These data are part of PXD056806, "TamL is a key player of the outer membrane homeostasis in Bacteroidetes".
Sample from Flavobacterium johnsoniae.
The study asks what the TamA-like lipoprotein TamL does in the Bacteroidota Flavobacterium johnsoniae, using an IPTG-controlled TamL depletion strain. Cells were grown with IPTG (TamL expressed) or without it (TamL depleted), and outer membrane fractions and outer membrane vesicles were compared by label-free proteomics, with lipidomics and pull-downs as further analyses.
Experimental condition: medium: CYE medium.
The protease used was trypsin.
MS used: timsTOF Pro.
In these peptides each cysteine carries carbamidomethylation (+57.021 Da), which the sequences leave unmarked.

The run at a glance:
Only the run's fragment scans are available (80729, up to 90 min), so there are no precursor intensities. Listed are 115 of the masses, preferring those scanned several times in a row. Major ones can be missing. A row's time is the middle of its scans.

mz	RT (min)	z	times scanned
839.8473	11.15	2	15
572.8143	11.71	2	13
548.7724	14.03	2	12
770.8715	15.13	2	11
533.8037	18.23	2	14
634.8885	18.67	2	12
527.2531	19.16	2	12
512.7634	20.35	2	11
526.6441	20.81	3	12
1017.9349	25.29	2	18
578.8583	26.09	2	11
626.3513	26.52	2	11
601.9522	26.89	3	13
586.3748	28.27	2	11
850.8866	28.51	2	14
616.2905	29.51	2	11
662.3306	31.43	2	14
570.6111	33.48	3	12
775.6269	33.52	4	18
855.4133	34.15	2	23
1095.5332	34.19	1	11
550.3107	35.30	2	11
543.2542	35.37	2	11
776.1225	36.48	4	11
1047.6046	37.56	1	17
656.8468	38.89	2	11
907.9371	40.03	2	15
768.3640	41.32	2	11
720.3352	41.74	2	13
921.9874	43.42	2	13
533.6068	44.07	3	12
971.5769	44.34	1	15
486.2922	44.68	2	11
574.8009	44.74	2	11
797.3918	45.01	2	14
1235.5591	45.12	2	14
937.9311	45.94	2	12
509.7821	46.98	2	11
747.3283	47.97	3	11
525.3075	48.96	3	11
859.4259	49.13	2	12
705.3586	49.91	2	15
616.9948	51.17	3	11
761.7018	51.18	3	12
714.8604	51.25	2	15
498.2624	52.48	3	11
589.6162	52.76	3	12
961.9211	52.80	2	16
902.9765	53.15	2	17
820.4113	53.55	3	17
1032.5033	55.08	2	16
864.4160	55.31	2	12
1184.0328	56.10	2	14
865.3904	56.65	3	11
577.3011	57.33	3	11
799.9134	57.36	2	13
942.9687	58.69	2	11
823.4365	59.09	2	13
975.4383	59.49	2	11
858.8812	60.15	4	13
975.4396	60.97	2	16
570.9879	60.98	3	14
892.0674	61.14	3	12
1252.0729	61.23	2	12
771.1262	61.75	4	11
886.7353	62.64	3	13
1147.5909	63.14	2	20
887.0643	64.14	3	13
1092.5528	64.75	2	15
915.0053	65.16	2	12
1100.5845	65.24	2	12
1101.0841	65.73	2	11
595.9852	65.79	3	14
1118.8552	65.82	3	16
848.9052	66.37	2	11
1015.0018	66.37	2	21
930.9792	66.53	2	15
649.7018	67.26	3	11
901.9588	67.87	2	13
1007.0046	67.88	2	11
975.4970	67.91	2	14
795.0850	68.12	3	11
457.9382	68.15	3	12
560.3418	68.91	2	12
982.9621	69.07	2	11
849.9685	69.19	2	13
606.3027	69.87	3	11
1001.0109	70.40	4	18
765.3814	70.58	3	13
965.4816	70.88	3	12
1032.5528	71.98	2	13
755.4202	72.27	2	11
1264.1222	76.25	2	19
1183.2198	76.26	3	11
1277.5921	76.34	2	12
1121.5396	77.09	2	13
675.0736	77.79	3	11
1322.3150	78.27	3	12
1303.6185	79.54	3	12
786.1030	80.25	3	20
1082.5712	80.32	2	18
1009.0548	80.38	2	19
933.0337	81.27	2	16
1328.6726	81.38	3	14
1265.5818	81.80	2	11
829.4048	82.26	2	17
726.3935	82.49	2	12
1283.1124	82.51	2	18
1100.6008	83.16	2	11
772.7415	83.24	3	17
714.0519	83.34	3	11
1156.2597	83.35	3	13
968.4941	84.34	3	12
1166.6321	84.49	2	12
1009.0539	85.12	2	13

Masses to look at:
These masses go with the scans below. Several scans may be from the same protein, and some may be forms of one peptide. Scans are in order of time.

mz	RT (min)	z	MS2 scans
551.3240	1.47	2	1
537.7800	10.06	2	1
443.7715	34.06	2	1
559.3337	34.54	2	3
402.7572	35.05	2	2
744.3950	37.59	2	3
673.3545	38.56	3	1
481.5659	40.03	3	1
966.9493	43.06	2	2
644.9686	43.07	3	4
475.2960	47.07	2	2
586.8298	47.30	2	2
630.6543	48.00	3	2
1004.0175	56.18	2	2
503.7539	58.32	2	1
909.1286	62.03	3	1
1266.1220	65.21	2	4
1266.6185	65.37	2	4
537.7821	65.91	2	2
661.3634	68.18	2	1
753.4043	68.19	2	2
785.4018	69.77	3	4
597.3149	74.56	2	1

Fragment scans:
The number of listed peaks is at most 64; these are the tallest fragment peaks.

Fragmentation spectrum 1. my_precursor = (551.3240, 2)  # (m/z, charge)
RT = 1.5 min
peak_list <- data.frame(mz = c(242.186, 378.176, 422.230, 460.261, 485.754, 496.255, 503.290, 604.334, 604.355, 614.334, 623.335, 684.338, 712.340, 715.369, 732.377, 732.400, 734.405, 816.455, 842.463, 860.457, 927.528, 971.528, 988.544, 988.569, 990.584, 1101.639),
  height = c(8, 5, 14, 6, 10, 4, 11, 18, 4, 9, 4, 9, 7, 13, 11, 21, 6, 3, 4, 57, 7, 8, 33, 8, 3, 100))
Labelled peaks: 503.29 [y4], 604.33 [y5 +T], 732.40 [y6 +Q], 860.46 [y7 +Q], 988.54 [y8 +K], 242.19 [b2 +IK], 927.53 [b8], 715.37 [y6-NH3], 842.46 [y7-H2O], 971.53 [y8-NH3], 1101.64 [precursor]
Ranked matches:
#1 IKQQTNTIR - 99%
Protein: Uncharacterized protein (Fjoh_4288, A5FBW9)

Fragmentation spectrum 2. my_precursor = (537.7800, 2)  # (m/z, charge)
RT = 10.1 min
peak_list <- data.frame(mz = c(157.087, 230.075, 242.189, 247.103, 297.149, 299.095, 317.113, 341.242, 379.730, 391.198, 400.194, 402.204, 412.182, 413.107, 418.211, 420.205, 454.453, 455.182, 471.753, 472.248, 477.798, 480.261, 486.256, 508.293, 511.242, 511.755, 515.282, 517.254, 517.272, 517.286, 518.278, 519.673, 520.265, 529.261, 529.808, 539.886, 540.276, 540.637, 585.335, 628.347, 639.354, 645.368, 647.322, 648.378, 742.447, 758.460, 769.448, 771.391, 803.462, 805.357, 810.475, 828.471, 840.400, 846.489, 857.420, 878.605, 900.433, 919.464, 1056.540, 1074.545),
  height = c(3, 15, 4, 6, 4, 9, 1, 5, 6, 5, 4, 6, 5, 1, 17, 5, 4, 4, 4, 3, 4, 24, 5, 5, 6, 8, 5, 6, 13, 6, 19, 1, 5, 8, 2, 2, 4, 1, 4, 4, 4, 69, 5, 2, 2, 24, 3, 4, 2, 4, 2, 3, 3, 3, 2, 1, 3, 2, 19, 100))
Labelled peaks: 418.21 [y3 +NER], 517.27 [y4 +V], 645.37 [y5 +K], 758.46 [y6 +I], 379.73 [y6 2+], 480.26 [y8 2+ +NS], 230.08 [b2 +DN], 317.11 [b3 +S], 771.39 [b7], 900.43 [b8 +E], 400.19 [y3-H2O], 628.35 [y5-NH3], 828.47 [y7-NH3], 471.75 [y8-NH3 2+], 299.10 [b3-H2O], 412.18 [b4-H2O], 540.28 [b5-H2O], 639.35 [b6-H2O], 529.26 [precursor-NH3 2+]
Ranked matches:
#1 DNSIKVNER - 99%
Protein: Uncharacterized protein (Fjoh_4288, A5FBW9)

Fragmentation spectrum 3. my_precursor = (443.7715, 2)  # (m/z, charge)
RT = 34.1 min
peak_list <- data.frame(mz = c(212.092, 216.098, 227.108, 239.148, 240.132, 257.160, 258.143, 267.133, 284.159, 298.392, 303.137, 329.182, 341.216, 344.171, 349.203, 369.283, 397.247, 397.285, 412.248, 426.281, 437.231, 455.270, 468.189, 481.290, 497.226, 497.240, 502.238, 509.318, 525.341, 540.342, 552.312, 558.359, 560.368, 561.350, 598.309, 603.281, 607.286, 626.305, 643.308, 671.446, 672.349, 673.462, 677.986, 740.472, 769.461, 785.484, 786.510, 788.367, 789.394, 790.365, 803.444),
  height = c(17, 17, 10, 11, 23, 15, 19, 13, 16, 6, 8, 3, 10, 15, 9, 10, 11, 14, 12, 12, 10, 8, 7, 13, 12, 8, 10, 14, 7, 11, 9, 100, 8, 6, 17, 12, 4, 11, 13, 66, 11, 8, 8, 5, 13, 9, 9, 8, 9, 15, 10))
Labelled peaks: 558.36 [y5], 671.45 [y6 +L], 785.48 [y7 +N], 216.10 [b2 +TN], 329.18 [b3 +L], 257.16 [y2-H2O], 258.14 [y2-NH3], 341.22 [int(NLI)]
Ranked matches:
#1 TNLIGIQK - 90%
Protein: Putative ABC transport system permease protein (SAMN05444388_101482, A0A1M6QUW8)

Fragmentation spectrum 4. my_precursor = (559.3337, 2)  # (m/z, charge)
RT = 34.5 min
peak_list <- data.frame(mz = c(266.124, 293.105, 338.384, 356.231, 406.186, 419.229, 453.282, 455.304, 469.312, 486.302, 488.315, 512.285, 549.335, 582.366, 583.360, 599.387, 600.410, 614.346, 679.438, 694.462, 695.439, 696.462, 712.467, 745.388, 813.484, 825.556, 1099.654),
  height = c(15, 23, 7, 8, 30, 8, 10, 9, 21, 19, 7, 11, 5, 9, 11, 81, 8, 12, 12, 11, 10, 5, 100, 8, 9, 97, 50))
Labelled peaks: 486.30 [y4], 599.39 [y5 +L], 712.47 [y6 +L], 825.56 [y7 +I], 582.37 [y5-NH3], 695.44 [y6-NH3], 614.35 [b5-H2O], 356.23 [int(LNK)], 453.28 [int(LNKP)], 469.31 [int(LLNK)]
Ranked matches:
#1 EYILLNKPK - 99%
Protein: Ribosomal large subunit pseudouridine synthase B (SAMN05444388_101561, A0A1M5GUI8)

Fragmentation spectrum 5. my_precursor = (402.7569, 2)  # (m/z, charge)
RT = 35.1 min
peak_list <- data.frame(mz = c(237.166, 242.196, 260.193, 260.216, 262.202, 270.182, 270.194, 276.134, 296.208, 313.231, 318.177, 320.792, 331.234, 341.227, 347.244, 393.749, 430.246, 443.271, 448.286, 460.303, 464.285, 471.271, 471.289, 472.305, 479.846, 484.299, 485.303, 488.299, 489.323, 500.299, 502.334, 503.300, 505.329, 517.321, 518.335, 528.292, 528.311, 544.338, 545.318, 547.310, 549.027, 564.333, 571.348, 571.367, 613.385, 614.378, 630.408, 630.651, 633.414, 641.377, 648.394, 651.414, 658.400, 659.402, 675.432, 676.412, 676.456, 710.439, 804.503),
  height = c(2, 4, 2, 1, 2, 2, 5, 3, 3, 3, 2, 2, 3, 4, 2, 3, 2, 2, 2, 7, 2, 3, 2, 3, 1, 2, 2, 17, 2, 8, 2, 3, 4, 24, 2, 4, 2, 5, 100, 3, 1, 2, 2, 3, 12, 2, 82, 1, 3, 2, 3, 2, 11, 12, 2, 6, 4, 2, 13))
Labelled peaks: 260.19 [y2 +LK], 464.29 [y4 +FG], 270.19 [b2 +RL], 341.23 [b3 +A], 488.30 [b4 +F], 545.32 [b5 +G], 658.40 [b6 +L], 471.27 [b4-NH3], 528.29 [b5-NH3], 641.38 [b6-NH3], 242.20 [a2], 313.23 [a3], 460.30 [a4], 517.32 [a5], 630.41 [a6], 393.75 [precursor-H2O 2+], 804.50 [precursor], 276.13 [int(AFG)], 318.18 [int(FGL)]
Ranked matches:
#1 RLAFGLK - 90%
Protein: Type IX secretion system membrane protein, PorP/SprF family (SAMN05444388_10499, A0A1M5M9Y4)

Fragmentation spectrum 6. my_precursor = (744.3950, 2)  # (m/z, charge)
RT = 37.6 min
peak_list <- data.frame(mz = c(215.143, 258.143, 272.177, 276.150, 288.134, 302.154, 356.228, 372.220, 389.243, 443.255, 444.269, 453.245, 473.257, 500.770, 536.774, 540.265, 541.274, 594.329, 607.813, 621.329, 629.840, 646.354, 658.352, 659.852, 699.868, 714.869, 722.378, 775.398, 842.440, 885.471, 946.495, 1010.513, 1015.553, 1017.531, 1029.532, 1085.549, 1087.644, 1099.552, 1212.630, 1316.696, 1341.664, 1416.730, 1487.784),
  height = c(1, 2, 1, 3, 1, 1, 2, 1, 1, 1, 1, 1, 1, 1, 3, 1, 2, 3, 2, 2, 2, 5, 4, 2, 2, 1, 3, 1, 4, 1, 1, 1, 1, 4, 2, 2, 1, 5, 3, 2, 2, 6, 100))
Labelled peaks: 276.15 [y2 +EK], 389.24 [y3 +I], 646.35 [y5 +WA], 775.40 [y6 +E], 1017.53 [y8 +NK], 594.33 [y10 2+ +GL], 629.84 [y11 2+ +A], 658.35 [y12 2+ +G], 1416.73 [y13 +T], 842.44 [b9], 1099.55 [b11 +WA], 1212.63 [b12 +I], 1341.66 [b13 +E], 258.14 [y2-H2O], 372.22 [y3-NH3], 443.26 [y4-NH3], 885.47 [y7-H2O], 621.33 [y11-NH3 2+], 699.87 [y13-H2O 2+], 453.25 [b6-H2O], 1010.51 [b10-H2O], 541.27 [b11-H2O 2+], 1487.78 [precursor], 356.23 [int(LNK)]
Ranked matches:
#1 ATGAGLNKEWAIEK - 99%
Protein: Hypothetical lipoprotein (Fjoh_1393, A5FK44)

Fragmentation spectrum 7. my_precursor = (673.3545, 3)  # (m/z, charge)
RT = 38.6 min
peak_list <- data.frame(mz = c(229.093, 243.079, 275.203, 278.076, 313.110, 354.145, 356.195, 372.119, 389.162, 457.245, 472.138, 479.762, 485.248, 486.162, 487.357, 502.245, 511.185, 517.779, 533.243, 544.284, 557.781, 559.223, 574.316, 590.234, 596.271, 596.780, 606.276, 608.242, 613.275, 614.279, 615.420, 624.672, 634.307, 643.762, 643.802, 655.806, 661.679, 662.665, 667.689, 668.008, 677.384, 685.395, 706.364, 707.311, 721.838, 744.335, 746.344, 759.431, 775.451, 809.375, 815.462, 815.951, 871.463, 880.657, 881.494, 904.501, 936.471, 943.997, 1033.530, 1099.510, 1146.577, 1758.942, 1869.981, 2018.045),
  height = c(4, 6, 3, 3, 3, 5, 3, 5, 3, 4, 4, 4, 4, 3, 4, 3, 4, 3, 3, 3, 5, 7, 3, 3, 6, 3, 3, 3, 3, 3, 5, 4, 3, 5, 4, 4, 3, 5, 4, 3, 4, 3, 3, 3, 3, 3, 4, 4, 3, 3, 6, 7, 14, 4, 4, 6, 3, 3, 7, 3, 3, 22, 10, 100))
Labelled peaks: 275.20 [y2 +KK], 487.36 [y4 +LV], 615.42 [y6 +GA], 775.45 [y7 +C], 904.50 [y8 +E], 1033.53 [y9 +E], 815.46 [y14 2+], 1758.94 [y15 +E], 944.00 [y16 2+ +Q], 744.34 [b6], 557.78 [b9 2+ +KLE], 936.47 [b16 2+], 685.40 [y12-H2O 2+], 871.46 [y15-NH3 2+], 1869.98 [y16-NH3], 243.08 [b2-NH3], 372.12 [b3-NH3], 486.16 [b4-NH3], 721.84 [b12-H2O 2+], 667.69 [precursor-NH3 3+], 2018.05 [precursor], 356.20 [int(NQI)]
Ranked matches:
#1 MQENQIKLEECGALVKK - 99%
Protein: Uncharacterized protein (Fjoh_4288, A5FBW9)

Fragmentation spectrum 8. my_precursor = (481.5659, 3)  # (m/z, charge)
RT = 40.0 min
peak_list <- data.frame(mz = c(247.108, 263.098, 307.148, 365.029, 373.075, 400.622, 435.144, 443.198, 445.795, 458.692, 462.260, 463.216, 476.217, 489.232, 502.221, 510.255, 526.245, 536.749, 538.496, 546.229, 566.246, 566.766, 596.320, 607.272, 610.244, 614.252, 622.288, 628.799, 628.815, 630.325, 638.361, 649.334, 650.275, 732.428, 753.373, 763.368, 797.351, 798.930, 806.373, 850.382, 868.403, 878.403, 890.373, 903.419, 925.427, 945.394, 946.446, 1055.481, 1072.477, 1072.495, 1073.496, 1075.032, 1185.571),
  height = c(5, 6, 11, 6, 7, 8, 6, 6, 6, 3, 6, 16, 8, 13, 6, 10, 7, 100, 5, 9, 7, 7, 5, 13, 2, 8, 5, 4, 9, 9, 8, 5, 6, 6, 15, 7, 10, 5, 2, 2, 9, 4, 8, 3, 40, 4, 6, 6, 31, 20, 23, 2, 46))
Labelled peaks: no ion series assigned
Ranked matches: unidentified

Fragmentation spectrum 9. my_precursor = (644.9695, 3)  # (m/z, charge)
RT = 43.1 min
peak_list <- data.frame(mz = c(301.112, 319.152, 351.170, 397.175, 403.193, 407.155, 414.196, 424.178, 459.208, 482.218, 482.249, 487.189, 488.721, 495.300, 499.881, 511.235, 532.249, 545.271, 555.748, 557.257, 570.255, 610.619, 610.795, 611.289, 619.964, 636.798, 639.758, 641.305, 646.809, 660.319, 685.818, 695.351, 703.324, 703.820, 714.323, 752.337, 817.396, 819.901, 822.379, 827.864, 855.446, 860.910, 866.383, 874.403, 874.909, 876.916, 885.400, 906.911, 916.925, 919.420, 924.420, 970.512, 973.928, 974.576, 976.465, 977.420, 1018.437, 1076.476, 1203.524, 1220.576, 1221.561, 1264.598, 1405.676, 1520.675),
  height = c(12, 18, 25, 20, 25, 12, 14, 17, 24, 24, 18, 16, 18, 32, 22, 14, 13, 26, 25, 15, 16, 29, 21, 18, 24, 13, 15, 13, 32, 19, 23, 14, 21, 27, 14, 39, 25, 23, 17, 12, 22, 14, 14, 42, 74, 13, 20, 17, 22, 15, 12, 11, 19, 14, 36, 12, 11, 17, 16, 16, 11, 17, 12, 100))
Labelled peaks: 482.22 [y4], 403.19 [y7 2+ +HVS], 919.42 [y8 +N], 976.47 [y9 +G], 488.72 [y9 2+], 545.27 [y10 2+ +I], 1220.58 [y11 +M], 610.80 [y11 2+], 1405.68 [y13 +NA], 703.32 [y13 2+], 1520.68 [y14 +D], 817.40 [y15 2+ +L], 874.40 [y16 2+ +N], 1203.52 [y11-NH3], 752.34 [y14-NH3 2+], 301.11 [int(DNA)], 414.20 [int(ANLD)], 703.82 [y13 2+ isotope], 874.91 [y16 2+ isotope]
Ranked matches:
#1 NANLDNAMIGNHVSYDGK - 99%
Protein: Nucleotidyl transferase (Fjoh_1064, A5FL23)

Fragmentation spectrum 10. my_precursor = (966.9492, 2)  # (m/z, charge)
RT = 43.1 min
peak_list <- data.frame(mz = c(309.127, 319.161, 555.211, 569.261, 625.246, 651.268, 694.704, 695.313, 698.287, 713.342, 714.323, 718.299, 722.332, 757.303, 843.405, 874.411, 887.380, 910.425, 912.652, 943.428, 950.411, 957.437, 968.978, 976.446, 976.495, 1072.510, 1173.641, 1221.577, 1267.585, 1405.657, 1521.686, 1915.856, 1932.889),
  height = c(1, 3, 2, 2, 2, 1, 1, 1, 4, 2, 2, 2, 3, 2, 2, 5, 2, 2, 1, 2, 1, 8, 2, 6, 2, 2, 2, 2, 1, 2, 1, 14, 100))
Same neutral mass as scan 9, at another charge and at about the same time. Recurring here: scan 9's y9, y13 and y16 2+.
Labelled peaks: 319.16 [y3 +DGK], 569.26 [y5 +SY], 976.45 [y9], 1405.66 [y13], 874.41 [y16 2+ +NLD], 957.44 [b9], 1072.51 [y10-NH3], 625.25 [b6-NH3], 695.31 [b7-H2O], 1932.89 [precursor]
Ranked matches:
#1 NANLDNAMIGNHVSYDGK - 90%
Protein: Nucleotidyl transferase (Fjoh_1064, A5FL23)

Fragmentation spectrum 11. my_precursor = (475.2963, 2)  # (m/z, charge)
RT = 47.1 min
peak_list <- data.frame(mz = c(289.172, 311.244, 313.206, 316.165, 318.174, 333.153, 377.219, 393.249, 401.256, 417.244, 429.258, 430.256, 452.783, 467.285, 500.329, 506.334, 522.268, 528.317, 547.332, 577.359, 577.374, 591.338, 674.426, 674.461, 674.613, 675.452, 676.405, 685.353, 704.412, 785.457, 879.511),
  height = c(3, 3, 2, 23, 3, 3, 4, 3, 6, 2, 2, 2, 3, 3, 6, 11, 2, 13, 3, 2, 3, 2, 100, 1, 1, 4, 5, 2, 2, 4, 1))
Labelled peaks: 506.33 [y4], 577.37 [y5 +A], 674.43 [y6 +P], 591.34 [b5], 704.41 [b6 +L], 393.25 [y7-NH3 2+], 785.46 [b7-H2O], 316.17 [int(PAF)], 528.32 [int(PAFLV)]
Ranked matches:
#1 FKPAFLVK - 99%
Protein: Type IX secretion system membrane protein, PorP/SprF family (SAMN05444388_10499, A0A1M5M9Y4)

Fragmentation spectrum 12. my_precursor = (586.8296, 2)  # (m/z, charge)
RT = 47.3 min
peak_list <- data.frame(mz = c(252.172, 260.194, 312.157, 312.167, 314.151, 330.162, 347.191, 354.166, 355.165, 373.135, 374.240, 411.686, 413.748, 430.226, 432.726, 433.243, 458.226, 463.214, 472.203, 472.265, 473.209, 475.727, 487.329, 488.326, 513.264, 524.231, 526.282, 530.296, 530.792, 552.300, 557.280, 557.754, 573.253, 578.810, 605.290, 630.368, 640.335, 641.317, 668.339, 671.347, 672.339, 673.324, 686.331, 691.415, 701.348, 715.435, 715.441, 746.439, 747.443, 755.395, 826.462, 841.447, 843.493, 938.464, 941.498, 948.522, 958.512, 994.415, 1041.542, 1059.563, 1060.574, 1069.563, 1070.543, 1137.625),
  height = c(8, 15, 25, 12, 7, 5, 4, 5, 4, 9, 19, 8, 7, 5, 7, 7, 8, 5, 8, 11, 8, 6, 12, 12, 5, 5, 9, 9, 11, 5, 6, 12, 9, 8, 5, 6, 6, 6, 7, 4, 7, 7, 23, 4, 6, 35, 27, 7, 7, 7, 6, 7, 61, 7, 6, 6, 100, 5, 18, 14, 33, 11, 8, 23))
Labelled peaks: 260.19 [y2 +LK], 374.24 [y3 +N], 487.33 [y4 +I], 715.44 [y6 +EV], 843.49 [y7 +Q], 958.51 [y8 +D], 1059.56 [y9 +T], 530.30 [y9 2+], 330.16 [b3 +LTD], 458.23 [b4 +Q], 686.33 [b6 +EV], 826.46 [y7-NH3], 941.50 [y8-NH3], 1041.54 [y9-H2O], 312.16 [b3-H2O], 430.23 [a4], 373.14 [int(DQE)], 472.20 [int(DQEV)]
Ranked matches:
#1 LTDQEVINLK - 99%
Protein: Ribosomal large subunit pseudouridine synthase B (SAMN05444388_101561, A0A1M5GUI8)

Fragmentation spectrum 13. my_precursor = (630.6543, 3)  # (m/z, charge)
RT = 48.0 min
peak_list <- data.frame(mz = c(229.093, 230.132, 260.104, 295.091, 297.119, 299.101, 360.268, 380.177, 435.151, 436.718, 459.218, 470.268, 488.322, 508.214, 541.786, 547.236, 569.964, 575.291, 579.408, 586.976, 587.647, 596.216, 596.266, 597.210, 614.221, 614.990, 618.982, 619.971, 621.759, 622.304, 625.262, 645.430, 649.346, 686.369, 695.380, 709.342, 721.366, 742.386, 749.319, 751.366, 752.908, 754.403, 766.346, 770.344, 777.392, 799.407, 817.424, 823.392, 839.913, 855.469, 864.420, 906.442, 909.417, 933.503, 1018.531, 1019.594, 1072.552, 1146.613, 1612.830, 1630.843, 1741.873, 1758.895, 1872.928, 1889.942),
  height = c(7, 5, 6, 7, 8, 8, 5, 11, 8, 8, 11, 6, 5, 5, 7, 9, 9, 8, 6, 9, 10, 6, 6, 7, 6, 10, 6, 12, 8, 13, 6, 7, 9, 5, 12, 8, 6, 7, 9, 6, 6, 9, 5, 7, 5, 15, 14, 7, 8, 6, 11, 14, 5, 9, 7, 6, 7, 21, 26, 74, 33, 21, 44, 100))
Labelled peaks: 1018.53 [y9], 1146.61 [y10 +K], 1630.84 [y14], 1758.90 [y15 +Q], 586.98 [y15 3+], 260.10 [b2 +MQ], 436.72 [b7 2+], 622.30 [b10 2+ +LEE], 766.35 [b13 2+ +CGA], 742.39 [y13-H2O 2+], 1612.83 [y14-H2O], 1741.87 [y15-NH3], 614.22 [b5-NH3], 1889.94 [precursor]
Ranked matches:
#1 MQENQIKLEECGALVK - 90%
Protein: Uncharacterized protein (Fjoh_4288, A5FBW9)

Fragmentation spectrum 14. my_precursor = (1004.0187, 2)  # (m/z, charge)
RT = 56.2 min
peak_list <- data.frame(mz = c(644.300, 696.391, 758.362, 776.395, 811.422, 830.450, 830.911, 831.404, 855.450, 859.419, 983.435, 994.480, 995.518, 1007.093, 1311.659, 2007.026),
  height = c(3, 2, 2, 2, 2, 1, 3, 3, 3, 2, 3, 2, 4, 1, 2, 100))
Labelled peaks: 696.39 [y6], 811.42 [y7 +D], 1311.66 [b12], 830.91 [b15 2+ +YVS], 776.40 [b7-NH3], 995.52 [precursor-NH3 2+], 2007.03 [precursor]
Ranked matches:
#1 TSLNYTITSSKDYVSLSK - 60%
Protein: Hypothetical lipoprotein (Fjoh_1393, A5FK44), if the peptide is right

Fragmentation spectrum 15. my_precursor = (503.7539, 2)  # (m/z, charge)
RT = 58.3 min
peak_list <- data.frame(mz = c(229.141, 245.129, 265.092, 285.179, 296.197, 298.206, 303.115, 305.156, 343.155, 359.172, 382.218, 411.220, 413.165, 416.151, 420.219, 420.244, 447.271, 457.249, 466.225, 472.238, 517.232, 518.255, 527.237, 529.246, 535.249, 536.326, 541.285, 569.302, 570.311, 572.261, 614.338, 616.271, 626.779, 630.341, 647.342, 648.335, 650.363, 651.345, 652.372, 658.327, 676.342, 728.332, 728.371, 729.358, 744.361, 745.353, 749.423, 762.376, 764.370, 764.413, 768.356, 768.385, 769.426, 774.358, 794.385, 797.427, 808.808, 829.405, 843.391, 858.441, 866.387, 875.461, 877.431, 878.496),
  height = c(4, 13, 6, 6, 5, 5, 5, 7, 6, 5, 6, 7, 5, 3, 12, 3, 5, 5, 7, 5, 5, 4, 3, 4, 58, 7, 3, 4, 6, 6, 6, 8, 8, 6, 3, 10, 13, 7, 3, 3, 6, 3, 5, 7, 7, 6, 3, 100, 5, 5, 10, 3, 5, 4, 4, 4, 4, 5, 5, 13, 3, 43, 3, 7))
Labelled peaks: 420.22 [y3 +WSK], 535.25 [y4 +D], 648.34 [y5 +I], 762.38 [y6 +N], 875.46 [y7 +L], 245.13 [b2 +ML], 359.17 [b3 +N], 517.23 [y4-H2O], 744.36 [y6-H2O], 745.35 [y6-NH3], 858.44 [y7-NH3]
Ranked matches:
#1 MLNIDWSK - 99%
Protein: Type IX secretion system membrane protein, PorP/SprF family (SAMN05444388_10499, A0A1M5M9Y4)

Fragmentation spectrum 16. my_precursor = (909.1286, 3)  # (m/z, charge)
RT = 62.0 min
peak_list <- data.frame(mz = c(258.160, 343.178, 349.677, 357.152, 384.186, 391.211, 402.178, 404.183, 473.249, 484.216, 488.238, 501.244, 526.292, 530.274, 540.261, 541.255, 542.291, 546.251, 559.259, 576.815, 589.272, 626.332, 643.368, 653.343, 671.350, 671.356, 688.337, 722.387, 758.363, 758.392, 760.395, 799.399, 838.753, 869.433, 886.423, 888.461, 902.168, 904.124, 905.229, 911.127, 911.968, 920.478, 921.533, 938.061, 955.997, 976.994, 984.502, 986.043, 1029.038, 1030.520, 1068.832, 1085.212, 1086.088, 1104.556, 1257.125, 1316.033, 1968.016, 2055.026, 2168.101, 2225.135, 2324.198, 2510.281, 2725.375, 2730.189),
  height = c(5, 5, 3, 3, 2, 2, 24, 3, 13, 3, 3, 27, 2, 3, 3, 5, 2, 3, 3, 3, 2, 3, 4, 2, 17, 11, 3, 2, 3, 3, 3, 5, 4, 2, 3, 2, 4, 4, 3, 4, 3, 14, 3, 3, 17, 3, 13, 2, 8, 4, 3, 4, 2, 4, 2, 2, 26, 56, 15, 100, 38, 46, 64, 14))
Labelled peaks: 920.48 [y16 2+], 956.00 [y17 2+ +A], 1968.02 [y18 +G], 984.50 [y18 2+], 2055.03 [y19 +S], 2168.10 [y20 +I], 2225.14 [y21 +G], 2324.20 [y22 +V], 2510.28 [y23 +W], 402.18 [b3 +SQW], 501.24 [b4 +V], 671.35 [b6 +GI], 758.39 [b7 +S], 911.97 [y16-NH3 2+], 1104.56 [y21-NH3 2+], 484.22 [b4-NH3], 540.26 [b5-H2O], 653.34 [b6-H2O], 473.25 [a4], 2725.38 [precursor], 343.18 [int(WVG)]
Ranked matches:
#1 SQWVGISGAPETQSFSIHGPLRNEK - 90%
Protein: Type IX secretion system membrane protein, PorP/SprF family (SAMN05444388_10499, A0A1M5M9Y4)

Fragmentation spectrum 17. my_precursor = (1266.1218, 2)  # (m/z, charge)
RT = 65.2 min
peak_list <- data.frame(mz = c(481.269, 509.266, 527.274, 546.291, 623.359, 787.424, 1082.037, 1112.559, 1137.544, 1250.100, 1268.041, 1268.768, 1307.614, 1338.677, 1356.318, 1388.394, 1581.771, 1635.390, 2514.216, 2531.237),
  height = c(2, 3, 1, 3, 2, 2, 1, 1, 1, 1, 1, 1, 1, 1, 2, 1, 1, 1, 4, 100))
Labelled peaks: 546.29 [y5], 787.42 [y7 +QI], 1307.61 [y12], 527.27 [b5], 1338.68 [b12], 1581.77 [b15 +GGE], 509.27 [b5-H2O], 2531.24 [precursor]
Ranked matches:
#1 ELQGVLDNNIQNGGEYQINDGIK - 90%
Protein: Nucleotidyl transferase (Fjoh_1064, A5FL23)

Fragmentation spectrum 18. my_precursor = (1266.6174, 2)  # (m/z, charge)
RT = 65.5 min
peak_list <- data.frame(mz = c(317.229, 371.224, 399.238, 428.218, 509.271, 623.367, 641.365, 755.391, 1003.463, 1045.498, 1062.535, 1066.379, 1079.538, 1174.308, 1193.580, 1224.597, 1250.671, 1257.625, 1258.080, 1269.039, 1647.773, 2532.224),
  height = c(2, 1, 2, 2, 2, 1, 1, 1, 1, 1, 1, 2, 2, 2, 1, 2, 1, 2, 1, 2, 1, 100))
Labelled peaks: 1079.54 [y9], 1193.58 [y11 +GG], 1003.46 [y18 2+], 428.22 [b4], 755.39 [b7 +VLD], 641.37 [y6-H2O], 509.27 [b5-H2O], 1257.63 [precursor-H2O 2+], 1258.08 [precursor-NH3 2+], 2532.22 [precursor]
Ranked matches:
#1 ELQGVLDNNIQN[Deamidated]GGEYQINDGIK - 40%
#2 ELQGVLDN[Deamidated]NIQNGGEYQINDGIK - 5%
#3 ELQGVLDNN[Deamidated]IQNGGEYQINDGIK - 5%
The fragments leave the site open.
Protein: Nucleotidyl transferase (Fjoh_1064, A5FL23), if the peptide is right

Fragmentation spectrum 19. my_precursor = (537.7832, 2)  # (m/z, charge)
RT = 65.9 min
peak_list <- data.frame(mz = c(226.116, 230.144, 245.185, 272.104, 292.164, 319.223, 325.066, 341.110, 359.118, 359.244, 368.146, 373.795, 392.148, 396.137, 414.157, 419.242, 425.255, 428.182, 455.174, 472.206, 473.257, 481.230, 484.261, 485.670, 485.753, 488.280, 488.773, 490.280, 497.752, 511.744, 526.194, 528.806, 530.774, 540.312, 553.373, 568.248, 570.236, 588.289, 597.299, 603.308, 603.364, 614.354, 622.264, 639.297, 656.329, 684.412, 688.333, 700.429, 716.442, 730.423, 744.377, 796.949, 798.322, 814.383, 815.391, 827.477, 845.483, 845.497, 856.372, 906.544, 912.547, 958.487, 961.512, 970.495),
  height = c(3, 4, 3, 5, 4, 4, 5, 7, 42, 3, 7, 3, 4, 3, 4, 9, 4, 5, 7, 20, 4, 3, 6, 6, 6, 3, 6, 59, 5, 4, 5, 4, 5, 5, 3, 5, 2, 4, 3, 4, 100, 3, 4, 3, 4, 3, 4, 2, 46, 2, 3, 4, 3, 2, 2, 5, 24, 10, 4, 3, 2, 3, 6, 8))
Labelled peaks: 419.24 [y3 +LMR], 490.28 [y4 +A], 603.36 [y5 +I], 716.44 [y6 +L], 845.50 [y7 +E], 359.12 [b3 +NDE], 472.21 [b4 +L], 656.33 [b6 +IA], 473.26 [y4-NH3], 827.48 [y7-H2O], 341.11 [b3-H2O], 455.17 [b4-NH3], 639.30 [b6-NH3]
Ranked matches:
#1 NDELIALMR - 99%
Protein: Uncharacterized protein (Fjoh_4288, A5FBW9)

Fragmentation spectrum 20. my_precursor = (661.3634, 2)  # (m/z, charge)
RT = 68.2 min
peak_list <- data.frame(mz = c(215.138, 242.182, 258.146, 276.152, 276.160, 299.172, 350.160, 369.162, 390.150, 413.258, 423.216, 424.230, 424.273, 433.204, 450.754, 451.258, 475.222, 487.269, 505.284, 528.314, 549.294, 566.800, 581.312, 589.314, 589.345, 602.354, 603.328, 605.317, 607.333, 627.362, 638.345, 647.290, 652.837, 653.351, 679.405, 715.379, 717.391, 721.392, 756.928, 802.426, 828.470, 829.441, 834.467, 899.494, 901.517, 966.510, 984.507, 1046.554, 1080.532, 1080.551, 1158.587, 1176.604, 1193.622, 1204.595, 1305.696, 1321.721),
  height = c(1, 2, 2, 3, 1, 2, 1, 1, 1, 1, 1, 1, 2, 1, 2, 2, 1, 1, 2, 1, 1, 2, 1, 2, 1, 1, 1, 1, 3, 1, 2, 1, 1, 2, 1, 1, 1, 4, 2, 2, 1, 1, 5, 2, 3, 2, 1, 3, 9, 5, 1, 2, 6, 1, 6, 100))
Labelled peaks: 276.15 [y2 +EK], 423.22 [y3 +F], 607.33 [y5 +LA], 721.39 [y6 +N], 834.47 [y7 +L], 1080.53 [y9 +DM], 1193.62 [y10 +L], 242.18 [b2 +KL], 715.38 [b6], 828.47 [b7 +L], 899.49 [b8 +A], 1046.55 [b9 +F], 258.15 [y2-H2O], 589.35 [y5-H2O], 1176.60 [y10-NH3], 1158.59 [b10-NH3], 652.84 [precursor-NH3 2+]
Ranked matches:
#1 KLDMLNLAFEK - 99%
Protein: Uncharacterized protein (Fjoh_4288, A5FBW9)

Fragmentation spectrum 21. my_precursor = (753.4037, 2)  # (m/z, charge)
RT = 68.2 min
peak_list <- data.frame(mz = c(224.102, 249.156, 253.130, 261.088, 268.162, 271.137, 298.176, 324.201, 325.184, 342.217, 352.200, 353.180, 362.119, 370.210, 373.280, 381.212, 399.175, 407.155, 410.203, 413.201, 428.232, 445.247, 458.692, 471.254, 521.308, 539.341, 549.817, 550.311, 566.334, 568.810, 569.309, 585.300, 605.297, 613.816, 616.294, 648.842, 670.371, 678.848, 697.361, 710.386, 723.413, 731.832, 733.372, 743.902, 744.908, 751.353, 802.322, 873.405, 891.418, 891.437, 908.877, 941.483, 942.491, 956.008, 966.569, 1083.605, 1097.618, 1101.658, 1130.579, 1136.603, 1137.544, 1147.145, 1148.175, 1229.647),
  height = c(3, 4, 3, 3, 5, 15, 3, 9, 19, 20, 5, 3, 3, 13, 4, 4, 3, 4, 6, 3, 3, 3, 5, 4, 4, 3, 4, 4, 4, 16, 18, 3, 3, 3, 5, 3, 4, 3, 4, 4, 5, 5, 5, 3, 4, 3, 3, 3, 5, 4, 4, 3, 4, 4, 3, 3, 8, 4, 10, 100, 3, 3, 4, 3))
Labelled peaks: 710.39 [y6], 1136.60 [y10], 568.81 [y10 2+], 271.14 [b3 +VNG], 370.21 [b4 +V], 566.33 [b6 +PV], 253.13 [b3-H2O], 352.20 [b4-H2O], 353.18 [b4-NH3], 342.22 [a4], 298.18 [int(PVT)], 569.31 [y10 2+ isotope]
Ranked matches:
#1 VNGVPVTEMGYLVK - 90%
Protein: Ribosomal large subunit pseudouridine synthase B (SAMN05444388_101561, A0A1M5GUI8)

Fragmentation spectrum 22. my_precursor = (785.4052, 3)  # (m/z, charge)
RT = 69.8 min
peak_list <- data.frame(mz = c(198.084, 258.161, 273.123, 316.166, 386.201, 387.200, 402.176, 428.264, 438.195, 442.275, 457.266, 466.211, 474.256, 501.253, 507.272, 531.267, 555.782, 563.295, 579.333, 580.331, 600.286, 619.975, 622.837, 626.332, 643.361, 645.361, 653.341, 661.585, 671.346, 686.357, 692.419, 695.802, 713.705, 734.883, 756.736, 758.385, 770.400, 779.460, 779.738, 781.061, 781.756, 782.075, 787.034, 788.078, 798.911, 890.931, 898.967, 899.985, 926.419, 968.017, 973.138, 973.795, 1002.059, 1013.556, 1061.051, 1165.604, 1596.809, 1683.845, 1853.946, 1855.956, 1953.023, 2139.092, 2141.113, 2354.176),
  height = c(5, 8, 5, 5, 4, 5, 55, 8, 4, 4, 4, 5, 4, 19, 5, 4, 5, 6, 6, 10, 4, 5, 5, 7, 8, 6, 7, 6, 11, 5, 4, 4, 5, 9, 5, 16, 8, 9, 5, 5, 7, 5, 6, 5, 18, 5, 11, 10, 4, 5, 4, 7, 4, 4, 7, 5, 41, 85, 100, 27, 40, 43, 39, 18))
Against scan 16, this peptide measures about 371.17 Da lighter. The peaks in common include that scan's b3, b4, b6 and b7. Moved by the same mass, divided by the ion's charge: that scan's y16 2+ to 734.88 (y13 2+ here), y17 2+ to 770.40 (y14 2+ here), y18 2+ to 798.91 (y15 2+ here), y19 to 1683.85 (y16 here), y21 to 1853.95 (y18 here).
Labelled peaks: 442.28 [y4], 579.33 [y5 +H], 692.42 [y6 +I], 779.46 [y7 +S], 1013.56 [y9 +SF], 507.27 [y9 2+], 686.36 [y12 2+ +ETQ], 734.88 [y13 2+ +P], 770.40 [y14 2+ +A], 1596.81 [y15 +G], 798.91 [y15 2+], 1683.85 [y16 +S], 898.97 [y17 2+ +I], 1853.95 [y18 +G], 1953.02 [y19 +V], 2139.09 [y20 +W], 713.71 [y20 3+], 402.18 [b3 +SQW], 501.25 [b4 +V], 671.35 [b6 +GI], 758.39 [b7 +S], 968.02 [y19-H2O 2+], 1061.05 [y20-H2O 2+], 198.08 [b2-H2O], 653.34 [b6-H2O], 779.74 [precursor-NH3 3+], 2354.18 [precursor]
Ranked matches:
#1 SQWVGISGAPETQSFSIHGPLR - 99%
Protein: Type IX secretion system membrane protein, PorP/SprF family (SAMN05444388_10499, A0A1M5M9Y4)

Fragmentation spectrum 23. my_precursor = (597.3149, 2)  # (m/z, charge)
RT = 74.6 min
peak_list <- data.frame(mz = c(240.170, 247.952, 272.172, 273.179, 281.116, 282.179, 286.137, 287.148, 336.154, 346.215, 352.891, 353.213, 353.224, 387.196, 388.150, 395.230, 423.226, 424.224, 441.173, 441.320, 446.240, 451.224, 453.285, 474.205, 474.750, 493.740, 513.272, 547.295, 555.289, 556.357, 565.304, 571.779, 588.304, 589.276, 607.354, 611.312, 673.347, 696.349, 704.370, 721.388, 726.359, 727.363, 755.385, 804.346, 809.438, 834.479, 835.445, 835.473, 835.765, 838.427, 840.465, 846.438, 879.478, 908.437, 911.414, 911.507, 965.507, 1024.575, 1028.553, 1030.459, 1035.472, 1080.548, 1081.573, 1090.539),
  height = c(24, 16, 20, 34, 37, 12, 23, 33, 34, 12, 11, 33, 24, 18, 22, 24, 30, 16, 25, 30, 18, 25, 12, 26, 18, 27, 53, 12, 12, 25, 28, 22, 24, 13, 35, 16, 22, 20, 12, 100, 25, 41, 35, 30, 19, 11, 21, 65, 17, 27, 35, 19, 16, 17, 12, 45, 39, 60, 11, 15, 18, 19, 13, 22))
Relative to scan 20, the neutral mass is about 128.10 Da lighter. Shared peaks include that scan's y3, y6, y7 and y9.
Labelled peaks: 423.23 [y3 +FEK], 607.35 [y5 +LA], 721.39 [y6 +N], 834.48 [y7 +L], 965.51 [y8 +M], 1080.55 [y9 +D], 704.37 [y6-NH3], 474.75 [y8-NH3 2+], 588.30 [precursor-H2O 2+]
Ranked matches:
#1 LDMLNLAFEK - 99%
Protein: Uncharacterized protein (Fjoh_4288, A5FBW9)

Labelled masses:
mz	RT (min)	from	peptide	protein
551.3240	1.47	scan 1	IKQQTNTIR	Uncharacterized protein (A5FBW9)
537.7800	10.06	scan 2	DNSIKVNER	Uncharacterized protein (A5FBW9)
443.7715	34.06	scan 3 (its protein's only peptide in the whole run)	TNLIGIQK	Putative ABC transport system permease protein (A0A1M6QUW8) (rests on one peptide)
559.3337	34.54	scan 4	EYILLNKPK	Ribosomal large subunit pseudouridine synthase B (A0A1M5GUI8)
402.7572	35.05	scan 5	RLAFGLK	Type IX secretion system membrane protein, PorP/SprF family (A0A1M5M9Y4)
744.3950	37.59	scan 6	ATGAGLNKEWAIEK	Hypothetical lipoprotein (A5FK44)
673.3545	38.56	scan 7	MQENQIKLEECGALVKK	Uncharacterized protein (A5FBW9)
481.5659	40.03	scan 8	unknown	-
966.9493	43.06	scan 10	NANLDNAMIGNHVSYDGK	Nucleotidyl transferase (A5FL23)
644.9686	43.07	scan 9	NANLDNAMIGNHVSYDGK	Nucleotidyl transferase (A5FL23)
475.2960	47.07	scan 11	FKPAFLVK	Type IX secretion system membrane protein, PorP/SprF family (A0A1M5M9Y4)
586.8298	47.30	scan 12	LTDQEVINLK	Ribosomal large subunit pseudouridine synthase B (A0A1M5GUI8)
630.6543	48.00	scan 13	MQENQIKLEECGALVK	Uncharacterized protein (A5FBW9)
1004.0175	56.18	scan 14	TSLNYTITSSKDYVSLSK (uncertain)	Hypothetical lipoprotein (A5FK44), if the peptide is right
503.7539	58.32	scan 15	MLNIDWSK	Type IX secretion system membrane protein, PorP/SprF family (A0A1M5M9Y4)
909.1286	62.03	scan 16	SQWVGISGAPETQSFSIHGPLRNEK	Type IX secretion system membrane protein, PorP/SprF family (A0A1M5M9Y4)
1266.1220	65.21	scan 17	ELQGVLDNNIQNGGEYQINDGIK	Nucleotidyl transferase (A5FL23)
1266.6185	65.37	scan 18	ELQGVLDNNIQN[Deamidated]GGEYQINDGIK (only a guess)	Nucleotidyl transferase (A5FL23), if the peptide is right
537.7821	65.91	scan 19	NDELIALMR	Uncharacterized protein (A5FBW9)
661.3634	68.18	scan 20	KLDMLNLAFEK	Uncharacterized protein (A5FBW9)
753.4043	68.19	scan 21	VNGVPVTEMGYLVK	Ribosomal large subunit pseudouridine synthase B (A0A1M5GUI8)
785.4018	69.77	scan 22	SQWVGISGAPETQSFSIHGPLR	Type IX secretion system membrane protein, PorP/SprF family (A0A1M5M9Y4)
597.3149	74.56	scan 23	LDMLNLAFEK	Uncharacterized protein (A5FBW9)

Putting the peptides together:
- Scans 1, 2, 7, 13, 19, 20 and 23: 7 peptides of Uncharacterized protein (Fjoh_4288, A5FBW9). These scans cover residues 107-115, 161-169, 179-189, 213-229 and 231-239 of its 245 residues.
- Scans 4, 12 and 21: 3 peptides of Ribosomal large subunit pseudouridine synthase B (SAMN05444388_101561, A0A1M5GUI8). These scans cover residues 98-111, 129-137 and 291-300 of its 302 residues.
- Scans 5, 11, 15, 16 and 22: 5 peptides of Type IX secretion system membrane protein, PorP/SprF family (SAMN05444388_10499, A0A1M5M9Y4). These scans cover residues 60-84, 119-125, 130-137 and 216-223 of its 310 residues.
- Scans 9, 10 and 17: 2 peptides of Nucleotidyl transferase (Fjoh_1064, A5FL23). These scans cover residues 183-205 and 308-325 of its 338 residues. Scan 18 may belong here too.